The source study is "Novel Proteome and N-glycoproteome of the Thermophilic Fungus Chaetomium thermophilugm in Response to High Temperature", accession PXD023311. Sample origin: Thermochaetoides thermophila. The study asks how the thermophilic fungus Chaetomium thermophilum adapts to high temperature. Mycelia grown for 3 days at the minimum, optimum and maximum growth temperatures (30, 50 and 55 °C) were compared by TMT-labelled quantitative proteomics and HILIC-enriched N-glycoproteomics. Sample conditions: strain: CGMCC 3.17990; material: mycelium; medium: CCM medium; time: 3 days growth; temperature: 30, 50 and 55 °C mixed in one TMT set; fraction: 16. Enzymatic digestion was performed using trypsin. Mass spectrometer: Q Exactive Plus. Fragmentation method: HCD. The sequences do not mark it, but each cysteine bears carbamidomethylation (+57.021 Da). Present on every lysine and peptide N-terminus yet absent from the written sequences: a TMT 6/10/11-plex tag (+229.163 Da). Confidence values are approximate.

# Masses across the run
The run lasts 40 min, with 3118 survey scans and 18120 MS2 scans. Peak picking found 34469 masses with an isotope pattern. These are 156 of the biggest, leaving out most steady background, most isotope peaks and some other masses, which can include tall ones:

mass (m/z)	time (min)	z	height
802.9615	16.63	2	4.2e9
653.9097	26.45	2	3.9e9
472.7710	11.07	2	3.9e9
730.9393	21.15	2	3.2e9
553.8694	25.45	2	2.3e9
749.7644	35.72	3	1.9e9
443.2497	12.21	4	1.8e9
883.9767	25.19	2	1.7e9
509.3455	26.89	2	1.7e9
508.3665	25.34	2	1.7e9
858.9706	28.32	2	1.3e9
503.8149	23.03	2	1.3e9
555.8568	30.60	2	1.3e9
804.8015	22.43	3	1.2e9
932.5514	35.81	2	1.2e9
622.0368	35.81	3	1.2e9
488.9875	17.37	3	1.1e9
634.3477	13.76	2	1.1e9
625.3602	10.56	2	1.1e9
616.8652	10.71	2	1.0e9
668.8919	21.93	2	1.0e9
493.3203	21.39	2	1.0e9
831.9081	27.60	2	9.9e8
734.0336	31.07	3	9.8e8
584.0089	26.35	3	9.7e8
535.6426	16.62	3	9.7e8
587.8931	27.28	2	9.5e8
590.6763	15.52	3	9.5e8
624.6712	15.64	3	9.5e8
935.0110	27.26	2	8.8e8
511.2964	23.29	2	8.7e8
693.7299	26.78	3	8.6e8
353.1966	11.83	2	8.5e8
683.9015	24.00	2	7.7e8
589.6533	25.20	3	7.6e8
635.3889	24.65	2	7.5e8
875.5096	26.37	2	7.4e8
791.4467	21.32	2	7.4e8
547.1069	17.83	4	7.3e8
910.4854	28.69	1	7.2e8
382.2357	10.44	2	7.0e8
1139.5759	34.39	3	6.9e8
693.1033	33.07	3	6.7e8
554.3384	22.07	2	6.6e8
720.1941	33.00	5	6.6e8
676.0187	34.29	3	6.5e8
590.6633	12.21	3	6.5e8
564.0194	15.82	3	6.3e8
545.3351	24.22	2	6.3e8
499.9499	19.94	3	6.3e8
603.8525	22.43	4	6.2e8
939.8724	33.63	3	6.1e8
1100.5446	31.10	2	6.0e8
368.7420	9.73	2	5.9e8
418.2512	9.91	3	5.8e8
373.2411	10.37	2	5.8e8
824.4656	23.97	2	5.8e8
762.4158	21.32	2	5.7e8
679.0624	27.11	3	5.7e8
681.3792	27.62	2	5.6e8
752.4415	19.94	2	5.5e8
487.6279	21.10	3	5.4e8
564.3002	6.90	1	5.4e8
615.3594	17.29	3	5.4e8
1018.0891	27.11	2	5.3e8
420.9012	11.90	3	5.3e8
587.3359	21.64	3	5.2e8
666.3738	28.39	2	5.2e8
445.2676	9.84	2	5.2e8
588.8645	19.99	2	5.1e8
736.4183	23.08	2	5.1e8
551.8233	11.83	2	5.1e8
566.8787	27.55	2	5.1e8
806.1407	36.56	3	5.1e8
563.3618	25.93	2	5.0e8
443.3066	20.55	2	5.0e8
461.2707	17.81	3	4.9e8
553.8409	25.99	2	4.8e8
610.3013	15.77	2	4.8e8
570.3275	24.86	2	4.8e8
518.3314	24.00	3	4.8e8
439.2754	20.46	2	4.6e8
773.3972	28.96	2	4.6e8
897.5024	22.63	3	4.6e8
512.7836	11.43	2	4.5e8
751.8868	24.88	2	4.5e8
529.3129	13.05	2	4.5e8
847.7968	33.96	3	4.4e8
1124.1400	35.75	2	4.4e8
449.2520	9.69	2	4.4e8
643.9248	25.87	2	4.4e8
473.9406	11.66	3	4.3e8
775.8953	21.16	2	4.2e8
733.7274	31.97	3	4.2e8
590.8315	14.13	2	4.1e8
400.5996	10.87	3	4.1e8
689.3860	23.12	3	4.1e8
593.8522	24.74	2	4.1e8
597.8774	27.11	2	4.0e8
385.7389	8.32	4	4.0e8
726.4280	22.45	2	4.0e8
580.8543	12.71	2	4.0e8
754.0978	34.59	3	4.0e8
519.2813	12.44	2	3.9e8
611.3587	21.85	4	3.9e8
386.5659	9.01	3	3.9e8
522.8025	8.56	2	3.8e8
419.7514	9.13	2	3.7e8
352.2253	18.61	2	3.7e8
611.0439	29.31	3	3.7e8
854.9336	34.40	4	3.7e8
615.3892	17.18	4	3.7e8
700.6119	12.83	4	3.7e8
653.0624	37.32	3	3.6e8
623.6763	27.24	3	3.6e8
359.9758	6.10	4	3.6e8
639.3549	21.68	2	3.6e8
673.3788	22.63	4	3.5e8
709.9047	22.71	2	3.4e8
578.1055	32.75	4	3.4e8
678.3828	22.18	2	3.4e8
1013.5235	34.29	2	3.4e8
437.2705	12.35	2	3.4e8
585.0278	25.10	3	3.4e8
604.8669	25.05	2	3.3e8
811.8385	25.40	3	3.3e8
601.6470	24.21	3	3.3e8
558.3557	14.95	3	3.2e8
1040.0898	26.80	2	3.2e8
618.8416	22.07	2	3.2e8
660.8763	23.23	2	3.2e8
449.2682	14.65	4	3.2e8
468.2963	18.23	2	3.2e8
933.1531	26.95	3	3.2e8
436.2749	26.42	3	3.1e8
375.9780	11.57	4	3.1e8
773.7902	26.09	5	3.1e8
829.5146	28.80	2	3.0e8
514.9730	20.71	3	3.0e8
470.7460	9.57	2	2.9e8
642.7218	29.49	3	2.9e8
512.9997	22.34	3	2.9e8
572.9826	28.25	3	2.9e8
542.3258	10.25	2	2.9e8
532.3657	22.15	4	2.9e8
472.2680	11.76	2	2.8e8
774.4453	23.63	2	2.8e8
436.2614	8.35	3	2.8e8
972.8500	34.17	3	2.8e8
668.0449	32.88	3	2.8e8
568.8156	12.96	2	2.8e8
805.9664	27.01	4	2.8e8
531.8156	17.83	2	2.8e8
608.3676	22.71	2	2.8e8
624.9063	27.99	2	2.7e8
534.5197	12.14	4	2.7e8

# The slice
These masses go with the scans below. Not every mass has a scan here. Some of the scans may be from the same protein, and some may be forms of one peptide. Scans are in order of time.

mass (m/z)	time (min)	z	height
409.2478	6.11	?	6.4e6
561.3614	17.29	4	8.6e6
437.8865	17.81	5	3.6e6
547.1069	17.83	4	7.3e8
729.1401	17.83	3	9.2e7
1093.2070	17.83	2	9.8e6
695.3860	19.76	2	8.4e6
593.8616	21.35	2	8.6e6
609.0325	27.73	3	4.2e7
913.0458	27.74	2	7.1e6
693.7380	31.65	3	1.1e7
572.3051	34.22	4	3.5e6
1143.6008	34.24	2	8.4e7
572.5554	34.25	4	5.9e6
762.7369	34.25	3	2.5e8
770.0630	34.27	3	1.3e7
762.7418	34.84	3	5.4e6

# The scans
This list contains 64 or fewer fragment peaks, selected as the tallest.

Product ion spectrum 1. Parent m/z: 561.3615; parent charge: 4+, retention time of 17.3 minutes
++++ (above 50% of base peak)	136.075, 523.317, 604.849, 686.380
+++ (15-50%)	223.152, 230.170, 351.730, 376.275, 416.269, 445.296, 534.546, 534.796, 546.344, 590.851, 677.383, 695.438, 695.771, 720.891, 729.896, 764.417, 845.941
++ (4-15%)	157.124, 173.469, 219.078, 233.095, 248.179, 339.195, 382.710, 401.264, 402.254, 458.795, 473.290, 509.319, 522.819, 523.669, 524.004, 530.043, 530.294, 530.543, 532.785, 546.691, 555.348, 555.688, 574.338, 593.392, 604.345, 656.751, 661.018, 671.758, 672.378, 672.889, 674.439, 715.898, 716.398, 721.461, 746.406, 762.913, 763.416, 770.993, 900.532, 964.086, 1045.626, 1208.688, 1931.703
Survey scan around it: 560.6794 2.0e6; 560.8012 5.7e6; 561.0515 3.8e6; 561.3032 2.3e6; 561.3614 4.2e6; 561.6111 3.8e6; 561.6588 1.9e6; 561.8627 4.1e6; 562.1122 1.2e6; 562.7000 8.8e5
Putative peptide: unknown

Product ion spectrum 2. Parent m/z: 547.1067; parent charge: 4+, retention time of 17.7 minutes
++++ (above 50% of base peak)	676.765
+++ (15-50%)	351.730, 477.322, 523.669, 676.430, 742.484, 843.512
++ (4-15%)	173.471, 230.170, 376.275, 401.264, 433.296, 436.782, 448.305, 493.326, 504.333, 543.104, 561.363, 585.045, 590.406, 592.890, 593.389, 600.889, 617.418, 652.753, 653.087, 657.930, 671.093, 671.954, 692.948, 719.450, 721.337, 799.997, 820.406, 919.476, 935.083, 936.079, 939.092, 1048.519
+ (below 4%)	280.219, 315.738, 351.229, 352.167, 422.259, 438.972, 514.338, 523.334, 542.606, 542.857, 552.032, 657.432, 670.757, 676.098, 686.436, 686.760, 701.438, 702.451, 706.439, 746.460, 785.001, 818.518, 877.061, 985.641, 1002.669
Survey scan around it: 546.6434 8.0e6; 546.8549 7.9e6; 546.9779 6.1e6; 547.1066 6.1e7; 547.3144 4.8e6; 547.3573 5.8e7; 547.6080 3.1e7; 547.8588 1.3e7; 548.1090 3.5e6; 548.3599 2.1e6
Putative peptide: KDVALKPELAGK, probability 99%
Protein: AB hydrolase-1 domain-containing protein (CTHT_0024670, G0S5L4, Chaetomium thermophilum)
Peak labels:
* 230.170 = tag ion
* 351.730 = b2++
* 376.275 = y1
* 401.264 = b3++
* 422.259 = y6++
* 433.296 = y2
* 436.782 = b4++
* 448.305 = b6+++
* 493.326 = b5++
* 504.333 = y3
* 523.669 = b8+++
* 542.606 = prec-H2O++++
* 542.857 = prec-H2O++++ isotope
* 543.104 = prec-H2O++++ 2nd isotope
* 561.363 = b9+++
* 585.045 = b10+++
* 600.889 = y7++
* 617.418 = y4
* 657.432 = y8++
* 657.930 = y8++ isotope
* 671.954 = b6++
* 692.948 = y9++
* 702.451 = b2
* 742.484 = y10++
* 746.460 = y5
* 785.001 = b8++
* 799.997 = y11++
* 843.512 = y6
* 877.061 = b10++
* 985.641 = b5

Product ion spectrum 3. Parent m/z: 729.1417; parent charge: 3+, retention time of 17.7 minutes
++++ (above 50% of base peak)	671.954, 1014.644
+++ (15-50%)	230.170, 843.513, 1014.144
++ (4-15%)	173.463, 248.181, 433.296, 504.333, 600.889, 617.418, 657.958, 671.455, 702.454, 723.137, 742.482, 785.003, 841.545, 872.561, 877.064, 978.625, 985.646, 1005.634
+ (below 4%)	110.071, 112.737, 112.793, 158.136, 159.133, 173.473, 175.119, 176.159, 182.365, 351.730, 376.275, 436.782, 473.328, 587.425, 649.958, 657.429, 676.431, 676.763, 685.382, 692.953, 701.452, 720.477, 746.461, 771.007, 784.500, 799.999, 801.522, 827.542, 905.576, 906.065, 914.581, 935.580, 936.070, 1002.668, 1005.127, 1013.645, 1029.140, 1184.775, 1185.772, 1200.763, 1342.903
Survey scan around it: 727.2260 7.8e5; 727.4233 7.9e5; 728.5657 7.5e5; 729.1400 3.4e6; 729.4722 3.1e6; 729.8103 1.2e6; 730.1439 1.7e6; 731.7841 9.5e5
The same neutral mass as scan 2, at another charge and at about the same time. Recurring here: that scan's y4, y5, y6, y7++, y8++, y9++, y10++ and y11++.
Putative peptide: KDVALKPELAGK, probability 99%
Protein: AB hydrolase-1 domain-containing protein (CTHT_0024670, G0S5L4, Chaetomium thermophilum)
Peak labels:
* 230.170 = tag ion
* 351.730 = b2++
* 376.275 = y1
* 433.296 = y2
* 436.782 = b4++
* 504.333 = y3
* 587.425 = b1
* 600.889 = y7++
* 617.418 = y4
* 657.429 = y8++
* 671.954 = b6++
* 692.953 = y9++
* 702.454 = b2
* 720.477 = b7++
* 723.137 = prec-H2O+++
* 742.482 = y10++
* 746.461 = y5
* 784.500 = b3-NH3
* 785.003 = b8++
* 799.999 = y11++
* 801.522 = b3
* 841.545 = b9++
* 843.513 = y6
* 872.561 = b4
* 877.064 = b10++
* 905.576 = b11++
* 985.646 = b5
* 1200.763 = y7
* 1342.903 = b6

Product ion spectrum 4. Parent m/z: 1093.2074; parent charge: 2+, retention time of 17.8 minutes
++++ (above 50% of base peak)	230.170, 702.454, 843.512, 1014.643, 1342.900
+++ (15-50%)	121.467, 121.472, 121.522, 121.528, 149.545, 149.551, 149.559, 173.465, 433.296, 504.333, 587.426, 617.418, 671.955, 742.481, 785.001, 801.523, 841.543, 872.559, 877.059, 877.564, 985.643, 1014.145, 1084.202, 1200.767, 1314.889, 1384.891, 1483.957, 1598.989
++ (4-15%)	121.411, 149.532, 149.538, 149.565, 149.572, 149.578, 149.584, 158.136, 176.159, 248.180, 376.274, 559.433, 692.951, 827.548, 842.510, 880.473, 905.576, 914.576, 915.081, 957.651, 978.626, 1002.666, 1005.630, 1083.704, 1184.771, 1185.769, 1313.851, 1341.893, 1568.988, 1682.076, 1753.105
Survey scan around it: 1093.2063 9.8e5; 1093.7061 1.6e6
The same neutral mass as scan 2, at another charge and at about the same time. The peaks in common include that scan's b10++, y1, y2, y3, y4, y6, y9++ and y10++.
Putative peptide: KDVALKPELAGK, probability 99%
Protein: AB hydrolase-1 domain-containing protein (CTHT_0024670, G0S5L4, Chaetomium thermophilum)
Peak labels:
* 230.170 = tag ion
* 376.274 = y1
* 433.296 = y2
* 504.333 = y3
* 559.433 = a1
* 587.426 = b1
* 617.418 = y4
* 671.955 = b6++
* 692.951 = y9++
* 702.454 = b2
* 742.481 = y10++
* 785.001 = b8++
* 801.523 = b3
* 841.543 = b9++
* 843.512 = y6
* 872.559 = b4
* 877.059 = b10++
* 877.564 = b10++ isotope
* 905.576 = b11++
* 957.651 = a5
* 985.643 = b5
* 1084.202 = prec-H2O++
* 1200.767 = y7
* 1313.851 = y8
* 1342.900 = b6
* 1384.891 = y9
* 1483.957 = y10
* 1568.988 = b8
* 1598.989 = y11
* 1682.076 = b9
* 1753.105 = b10

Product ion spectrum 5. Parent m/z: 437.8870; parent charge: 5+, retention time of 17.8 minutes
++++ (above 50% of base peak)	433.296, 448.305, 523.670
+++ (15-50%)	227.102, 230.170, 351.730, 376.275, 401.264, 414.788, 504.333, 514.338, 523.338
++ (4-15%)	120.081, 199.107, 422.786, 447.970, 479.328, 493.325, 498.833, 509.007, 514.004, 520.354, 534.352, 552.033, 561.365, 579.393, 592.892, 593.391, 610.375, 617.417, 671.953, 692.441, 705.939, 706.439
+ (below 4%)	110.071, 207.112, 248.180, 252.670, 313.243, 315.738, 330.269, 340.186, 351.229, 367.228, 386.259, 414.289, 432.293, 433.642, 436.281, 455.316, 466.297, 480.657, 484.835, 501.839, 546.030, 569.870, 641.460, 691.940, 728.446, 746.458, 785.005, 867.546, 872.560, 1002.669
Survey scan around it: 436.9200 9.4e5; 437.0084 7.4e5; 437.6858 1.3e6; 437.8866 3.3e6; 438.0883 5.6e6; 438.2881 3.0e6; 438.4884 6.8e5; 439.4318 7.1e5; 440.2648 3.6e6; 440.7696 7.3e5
The same neutral mass as scan 2, at another charge and at about the same time. Recurring here: scan 2's b8++, b8+++, b9+++, y1, y2, y3, y4 and y5.
Putative peptide: KDVALKPELAGK, probability 99%
Protein: AB hydrolase-1 domain-containing protein (CTHT_0024670, G0S5L4, Chaetomium thermophilum)
Peak labels:
* 199.107 = internal PE-CO
* 227.102 = internal PE
* 230.170 = tag ion
* 252.670 = y3++
* 340.186 = internal PEL
* 351.730 = b2++
* 376.275 = y1
* 401.264 = b3++
* 433.296 = y2
* 448.305 = b6+++
* 455.316 = internal KP
* 480.657 = b7+++
* 493.325 = b5++
* 504.333 = y3
* 523.670 = b8+++
* 561.365 = b9+++
* 617.417 = y4
* 671.953 = b6++
* 728.446 = y5-H2O
* 746.458 = y5
* 785.005 = b8++
* 872.560 = b4

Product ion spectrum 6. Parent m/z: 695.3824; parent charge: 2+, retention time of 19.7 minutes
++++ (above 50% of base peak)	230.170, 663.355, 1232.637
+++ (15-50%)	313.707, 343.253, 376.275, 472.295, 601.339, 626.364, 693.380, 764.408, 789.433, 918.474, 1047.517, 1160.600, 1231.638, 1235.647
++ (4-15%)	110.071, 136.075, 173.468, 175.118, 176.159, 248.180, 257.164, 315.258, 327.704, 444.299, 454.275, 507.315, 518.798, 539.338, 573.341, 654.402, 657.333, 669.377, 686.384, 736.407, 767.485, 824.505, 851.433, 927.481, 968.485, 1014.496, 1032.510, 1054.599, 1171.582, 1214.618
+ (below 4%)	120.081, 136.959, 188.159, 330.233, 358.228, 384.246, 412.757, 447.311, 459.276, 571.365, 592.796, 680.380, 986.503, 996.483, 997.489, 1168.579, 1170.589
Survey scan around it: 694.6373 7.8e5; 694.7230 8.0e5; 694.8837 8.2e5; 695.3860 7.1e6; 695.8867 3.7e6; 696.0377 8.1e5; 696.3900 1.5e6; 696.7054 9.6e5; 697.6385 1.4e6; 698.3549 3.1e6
Putative peptide: LEEYSYK, probability 99%
Protein: AB hydrolase-1 domain-containing protein (CTHT_0024670, G0S5L4, Chaetomium thermophilum)
Peak labels:
* 136.075 = immonium Y
* 230.170 = tag ion
* 315.258 = a1
* 343.253 = b1
* 376.275 = y1
* 444.299 = a2
* 472.295 = b2
* 539.338 = y2
* 573.341 = a3
* 601.339 = b3
* 626.364 = y3
* 686.384 = prec-H2O++
* 736.407 = a4
* 764.408 = b4
* 789.433 = y4
* 851.433 = b5
* 918.474 = y5
* 986.503 = a6
* 996.483 = b6-H2O
* 997.489 = b6-H2O isotope
* 1014.496 = b6
* 1047.517 = y6

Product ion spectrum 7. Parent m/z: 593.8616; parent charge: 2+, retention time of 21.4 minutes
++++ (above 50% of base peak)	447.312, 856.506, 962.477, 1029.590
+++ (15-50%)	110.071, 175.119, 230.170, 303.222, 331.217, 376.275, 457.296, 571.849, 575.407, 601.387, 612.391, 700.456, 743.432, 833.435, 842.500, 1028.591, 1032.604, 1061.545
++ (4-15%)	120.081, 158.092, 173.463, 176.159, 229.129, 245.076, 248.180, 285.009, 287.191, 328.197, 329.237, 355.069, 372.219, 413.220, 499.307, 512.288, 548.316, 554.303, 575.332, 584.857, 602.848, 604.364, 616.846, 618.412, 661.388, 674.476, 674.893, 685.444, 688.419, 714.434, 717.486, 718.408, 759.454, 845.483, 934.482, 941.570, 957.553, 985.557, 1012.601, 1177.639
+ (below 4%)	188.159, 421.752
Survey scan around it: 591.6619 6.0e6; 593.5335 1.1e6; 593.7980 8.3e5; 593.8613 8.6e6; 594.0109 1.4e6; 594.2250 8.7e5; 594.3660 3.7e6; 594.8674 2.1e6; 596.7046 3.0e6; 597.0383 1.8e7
Putative peptide: TPALMVVAR, probability 99%
Protein: AB hydrolase-1 domain-containing protein (CTHT_0024670, G0S5L4, Chaetomium thermophilum)
Peak labels:
* 158.092 = y1-NH3
* 175.119 = y1
* 229.129 = y2-NH3
* 230.170 = tag ion
* 303.222 = a1
* 328.197 = y3-NH3
* 331.217 = b1
* 413.220 = internal PALM
* 499.307 = b3
* 512.288 = internal PALMV
* 575.332 = y5
* 584.857 = prec-H2O++
* 612.391 = b4
* 688.419 = y6
* 743.432 = b5
* 759.454 = y7
* 842.500 = b6
* 856.506 = y8
* 941.570 = b7
* 1012.601 = b8

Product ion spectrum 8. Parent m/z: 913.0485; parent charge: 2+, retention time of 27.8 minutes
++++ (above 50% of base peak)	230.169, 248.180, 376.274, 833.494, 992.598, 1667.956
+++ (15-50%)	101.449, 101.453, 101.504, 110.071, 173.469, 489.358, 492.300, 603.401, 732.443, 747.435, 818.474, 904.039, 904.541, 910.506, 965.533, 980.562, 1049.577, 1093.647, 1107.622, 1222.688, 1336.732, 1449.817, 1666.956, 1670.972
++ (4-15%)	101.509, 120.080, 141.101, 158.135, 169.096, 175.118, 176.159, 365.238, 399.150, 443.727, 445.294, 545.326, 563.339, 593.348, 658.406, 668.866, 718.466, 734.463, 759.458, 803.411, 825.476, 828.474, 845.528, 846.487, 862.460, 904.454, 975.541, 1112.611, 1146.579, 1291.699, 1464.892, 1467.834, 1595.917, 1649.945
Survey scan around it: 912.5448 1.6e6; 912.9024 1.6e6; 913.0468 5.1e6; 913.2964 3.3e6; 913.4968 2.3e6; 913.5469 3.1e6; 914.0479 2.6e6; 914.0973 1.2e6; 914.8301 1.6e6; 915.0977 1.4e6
Putative peptide: MKDFIENLK, probability 99%
Protein: AB hydrolase-1 domain-containing protein (CTHT_0024670, G0S5L4, Chaetomium thermophilum)
Peak labels:
* 120.080 = immonium F
* 230.169 = tag ion
* 376.274 = y1
* 489.358 = y2
* 603.401 = y3
* 668.866 = b7++
* 718.466 = b2
* 732.443 = y4
* 833.494 = b3
* 845.528 = y5
* 904.039 = prec-H2O++
* 904.541 = prec-H2O++ isotope
* 980.562 = b4
* 992.598 = y6
* 1093.647 = b5
* 1107.622 = y7
* 1222.688 = b6
* 1336.732 = b7
* 1449.817 = b8
* 1464.892 = y8

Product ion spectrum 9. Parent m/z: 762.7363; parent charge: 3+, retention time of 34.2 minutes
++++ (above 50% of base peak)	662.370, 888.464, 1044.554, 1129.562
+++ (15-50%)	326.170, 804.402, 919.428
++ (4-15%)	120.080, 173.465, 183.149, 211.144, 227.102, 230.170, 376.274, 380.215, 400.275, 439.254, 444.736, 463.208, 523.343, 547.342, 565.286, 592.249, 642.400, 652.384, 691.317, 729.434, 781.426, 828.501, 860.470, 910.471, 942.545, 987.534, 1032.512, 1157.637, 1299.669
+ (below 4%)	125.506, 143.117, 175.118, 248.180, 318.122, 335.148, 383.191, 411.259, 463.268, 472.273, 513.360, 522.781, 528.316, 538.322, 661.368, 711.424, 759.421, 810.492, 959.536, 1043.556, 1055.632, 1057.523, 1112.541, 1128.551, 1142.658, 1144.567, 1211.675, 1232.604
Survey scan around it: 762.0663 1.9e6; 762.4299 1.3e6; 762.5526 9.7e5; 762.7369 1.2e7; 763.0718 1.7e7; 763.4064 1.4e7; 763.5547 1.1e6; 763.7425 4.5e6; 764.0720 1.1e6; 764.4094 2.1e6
Putative peptide: GLFDPEVGIPLDLVEQCR, probability 99%
Protein: AB hydrolase-1 domain-containing protein (CTHT_0024670, G0S5L4, Chaetomium thermophilum)
Peak labels:
* 120.080 = immonium F
* 175.118 = y1
* 183.149 = internal IP-CO
* 211.144 = internal IP
* 227.102 = internal PE
* 230.170 = tag ion
* 318.122 = y2-NH3
* 326.170 = internal PEV
* 335.148 = y2
* 383.191 = internal PEVG
* 400.275 = b2
* 439.254 = internal IPLD
* 463.208 = y3
* 538.322 = internal PLDLV
* 547.342 = b3
* 565.286 = y9++
* 592.249 = y4
* 662.370 = b4
* 691.317 = y5
* 759.421 = b5
* 804.402 = y6
* 860.470 = a6
* 888.464 = b6
* 919.428 = y7
* 959.536 = a7
* 987.534 = b7
* 1032.512 = y8
* 1044.554 = b8
* 1112.541 = y9-NH3
* 1129.562 = y9
* 1157.637 = b9
* 1299.669 = y11

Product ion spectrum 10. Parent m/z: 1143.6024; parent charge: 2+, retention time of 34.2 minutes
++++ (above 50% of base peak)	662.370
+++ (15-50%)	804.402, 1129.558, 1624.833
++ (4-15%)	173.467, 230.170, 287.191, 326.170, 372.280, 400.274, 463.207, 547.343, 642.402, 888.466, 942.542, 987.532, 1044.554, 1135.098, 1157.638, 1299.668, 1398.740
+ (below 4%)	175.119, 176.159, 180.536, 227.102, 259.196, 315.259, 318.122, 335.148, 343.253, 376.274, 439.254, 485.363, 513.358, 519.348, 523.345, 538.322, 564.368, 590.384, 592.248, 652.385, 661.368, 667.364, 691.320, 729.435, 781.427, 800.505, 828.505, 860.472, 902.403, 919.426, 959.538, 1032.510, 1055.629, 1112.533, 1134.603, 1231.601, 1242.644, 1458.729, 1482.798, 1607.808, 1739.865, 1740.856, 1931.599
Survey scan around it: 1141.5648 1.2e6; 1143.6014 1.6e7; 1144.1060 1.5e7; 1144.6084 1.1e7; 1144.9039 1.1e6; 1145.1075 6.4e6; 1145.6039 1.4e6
The same neutral mass as scan 9, at another charge and at about the same time. Recurring here: scan 9's y3, y4, y5, y6, y7, y8, y9 and y11.
Putative peptide: GLFDPEVGIPLDLVEQCR, probability 99%
Protein: AB hydrolase-1 domain-containing protein (CTHT_0024670, G0S5L4, Chaetomium thermophilum)
Peak labels:
* 175.119 = y1
* 227.102 = internal PE
* 230.170 = tag ion
* 259.196 = a1
* 287.191 = b1
* 318.122 = y2-NH3
* 326.170 = internal PEV
* 335.148 = y2
* 372.280 = a2
* 400.274 = b2
* 439.254 = internal IPLD
* 463.207 = y3
* 519.348 = a3
* 538.322 = internal PLDLV
* 547.343 = b3
* 592.248 = y4
* 662.370 = b4
* 667.364 = internal PLDLVE
* 691.320 = y5
* 804.402 = y6
* 860.472 = a6
* 888.466 = b6
* 902.403 = y7-NH3
* 919.426 = y7
* 959.538 = a7
* 987.532 = b7
* 1032.510 = y8
* 1044.554 = b8
* 1112.533 = y9-NH3
* 1129.558 = y9
* 1134.603 = prec-H2O++
* 1135.098 = prec-NH3++
* 1157.638 = b9
* 1242.644 = y10
* 1299.668 = y11
* 1398.740 = y12
* 1482.798 = b12
* 1607.808 = y14-NH3
* 1624.833 = y14
* 1739.865 = y15
* 1740.856 = y15 isotope

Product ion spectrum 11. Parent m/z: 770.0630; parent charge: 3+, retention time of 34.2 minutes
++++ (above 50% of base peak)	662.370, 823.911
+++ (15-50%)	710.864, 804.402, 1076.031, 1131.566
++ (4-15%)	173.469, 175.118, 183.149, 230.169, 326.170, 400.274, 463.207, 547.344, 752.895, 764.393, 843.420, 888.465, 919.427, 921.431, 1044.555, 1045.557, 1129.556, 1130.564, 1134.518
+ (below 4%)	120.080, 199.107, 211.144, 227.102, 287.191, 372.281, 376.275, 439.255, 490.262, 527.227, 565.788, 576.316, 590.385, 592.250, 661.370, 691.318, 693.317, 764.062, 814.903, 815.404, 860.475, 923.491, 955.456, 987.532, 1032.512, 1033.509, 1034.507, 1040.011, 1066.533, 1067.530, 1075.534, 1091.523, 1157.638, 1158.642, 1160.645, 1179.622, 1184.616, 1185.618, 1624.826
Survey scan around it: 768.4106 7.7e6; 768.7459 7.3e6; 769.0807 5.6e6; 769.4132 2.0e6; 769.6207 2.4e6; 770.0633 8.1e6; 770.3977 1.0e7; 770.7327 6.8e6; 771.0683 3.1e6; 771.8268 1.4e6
Putative peptide: no reliable match

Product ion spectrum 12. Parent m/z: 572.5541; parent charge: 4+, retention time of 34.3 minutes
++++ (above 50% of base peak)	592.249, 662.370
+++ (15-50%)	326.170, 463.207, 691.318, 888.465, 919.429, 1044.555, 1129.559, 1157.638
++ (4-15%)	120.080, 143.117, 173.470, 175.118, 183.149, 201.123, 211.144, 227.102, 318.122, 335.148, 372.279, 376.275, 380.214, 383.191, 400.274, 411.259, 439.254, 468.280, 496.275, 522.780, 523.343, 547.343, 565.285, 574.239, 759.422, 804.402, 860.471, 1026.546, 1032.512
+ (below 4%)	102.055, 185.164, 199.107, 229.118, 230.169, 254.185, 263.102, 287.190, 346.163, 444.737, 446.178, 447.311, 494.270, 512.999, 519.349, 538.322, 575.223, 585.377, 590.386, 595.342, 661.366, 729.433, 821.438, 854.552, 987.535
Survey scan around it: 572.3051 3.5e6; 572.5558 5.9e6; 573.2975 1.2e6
Putative peptide: GLFDPEVGIPLDLVEQCR selected as M+1, probability 99%
Protein: AB hydrolase-1 domain-containing protein (CTHT_0024670, G0S5L4, Chaetomium thermophilum)
Peak labels:
* 102.055 = immonium E
* 120.080 = immonium F
* 175.118 = y1
* 183.149 = internal IP-CO
* 199.107 = internal PE-CO
* 201.123 = internal EV-CO
* 211.144 = internal IP
* 227.102 = internal PE
* 229.118 = internal EV
* 230.169 = tag ion
* 263.102 = internal FD
* 287.190 = b1
* 318.122 = y2-NH3
* 326.170 = internal PEV
* 335.148 = y2
* 346.163 = y5++
* 372.279 = a2
* 383.191 = internal PEVG
* 400.274 = b2
* 439.254 = internal IPLD
* 446.178 = y3-NH3
* 463.207 = y3
* 496.275 = internal PEVGI
* 519.349 = a3
* 538.322 = internal PLDLV
* 547.343 = b3
* 565.285 = y9++
* 574.239 = y4-H2O
* 575.223 = y4-NH3
* 592.249 = y4
* 662.370 = b4
* 691.318 = y5
* 759.422 = b5
* 804.402 = y6
* 860.471 = a6
* 888.465 = b6
* 919.429 = y7
* 987.535 = b7
* 1026.546 = b8-H2O
* 1032.512 = y8
* 1044.555 = b8
* 1129.559 = y9
* 1157.638 = b9

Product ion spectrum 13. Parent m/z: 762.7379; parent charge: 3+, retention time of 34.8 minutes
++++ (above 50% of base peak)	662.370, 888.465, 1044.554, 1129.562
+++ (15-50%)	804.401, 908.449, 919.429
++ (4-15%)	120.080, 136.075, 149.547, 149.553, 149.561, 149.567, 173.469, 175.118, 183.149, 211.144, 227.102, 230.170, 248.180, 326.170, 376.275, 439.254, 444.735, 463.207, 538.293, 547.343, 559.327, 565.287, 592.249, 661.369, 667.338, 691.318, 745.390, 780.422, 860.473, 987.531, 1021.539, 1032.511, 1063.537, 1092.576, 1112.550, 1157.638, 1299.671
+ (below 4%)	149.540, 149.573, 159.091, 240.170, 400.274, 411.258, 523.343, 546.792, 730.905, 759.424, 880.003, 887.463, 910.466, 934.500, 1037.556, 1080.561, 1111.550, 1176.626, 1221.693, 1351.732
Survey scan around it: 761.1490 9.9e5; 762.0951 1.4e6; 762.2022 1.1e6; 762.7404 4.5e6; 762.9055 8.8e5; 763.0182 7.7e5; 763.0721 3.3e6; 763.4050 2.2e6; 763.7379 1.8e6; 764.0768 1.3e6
Same neutral mass as scan 10, at another charge. Recurring here: scan 10's y3, y4, y5, y6, y7, y8, y9 and y11.
Putative peptide: GLFDPEVGIPLDLVEQCR, probability 99%
Protein: AB hydrolase-1 domain-containing protein (CTHT_0024670, G0S5L4, Chaetomium thermophilum)
Peak labels:
* 120.080 = immonium F
* 175.118 = y1
* 183.149 = internal IP-CO
* 211.144 = internal IP
* 227.102 = internal PE
* 230.170 = tag ion
* 326.170 = internal PEV
* 400.274 = b2
* 439.254 = internal IPLD
* 463.207 = y3
* 547.343 = b3
* 565.287 = y9++
* 592.249 = y4
* 662.370 = b4
* 667.338 = y17+++
* 691.318 = y5
* 759.424 = b5
* 804.401 = y6
* 860.473 = a6
* 888.465 = b6
* 919.429 = y7
* 987.531 = b7
* 1032.511 = y8
* 1044.554 = b8
* 1111.550 = y9-H2O
* 1129.562 = y9
* 1157.638 = b9
* 1299.671 = y11

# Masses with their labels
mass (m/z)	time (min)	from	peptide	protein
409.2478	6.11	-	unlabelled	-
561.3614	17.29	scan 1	unlabelled	-
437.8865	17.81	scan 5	KDVALKPELAGK	AB hydrolase-1 domain-containing protein (G0S5L4)
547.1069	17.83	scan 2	KDVALKPELAGK	AB hydrolase-1 domain-containing protein (G0S5L4)
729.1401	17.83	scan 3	KDVALKPELAGK	AB hydrolase-1 domain-containing protein (G0S5L4)
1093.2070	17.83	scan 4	KDVALKPELAGK	AB hydrolase-1 domain-containing protein (G0S5L4)
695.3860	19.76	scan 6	LEEYSYK	AB hydrolase-1 domain-containing protein (G0S5L4)
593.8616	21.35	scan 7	TPALMVVAR	AB hydrolase-1 domain-containing protein (G0S5L4)
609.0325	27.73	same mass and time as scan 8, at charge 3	MKDFIENLK	AB hydrolase-1 domain-containing protein (G0S5L4)
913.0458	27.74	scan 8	MKDFIENLK	AB hydrolase-1 domain-containing protein (G0S5L4)
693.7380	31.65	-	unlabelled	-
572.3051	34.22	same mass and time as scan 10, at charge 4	GLFDPEVGIPLDLVEQCR	AB hydrolase-1 domain-containing protein (G0S5L4)
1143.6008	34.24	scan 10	GLFDPEVGIPLDLVEQCR	AB hydrolase-1 domain-containing protein (G0S5L4)
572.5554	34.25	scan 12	GLFDPEVGIPLDLVEQCR selected as M+1	AB hydrolase-1 domain-containing protein (G0S5L4)
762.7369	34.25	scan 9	GLFDPEVGIPLDLVEQCR	AB hydrolase-1 domain-containing protein (G0S5L4)
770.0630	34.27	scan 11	unlabelled	-
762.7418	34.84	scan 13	GLFDPEVGIPLDLVEQCR	AB hydrolase-1 domain-containing protein (G0S5L4)

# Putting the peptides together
- Scans 2, 3, 4, 5, 6, 7, 8, 9, 10, 12 and 13: 5 peptides of AB hydrolase-1 domain-containing protein (CTHT_0024670, G0S5L4, Chaetomium thermophilum). These scans cover residues 152-158, 286-303 and 359-388 of its 428 residues.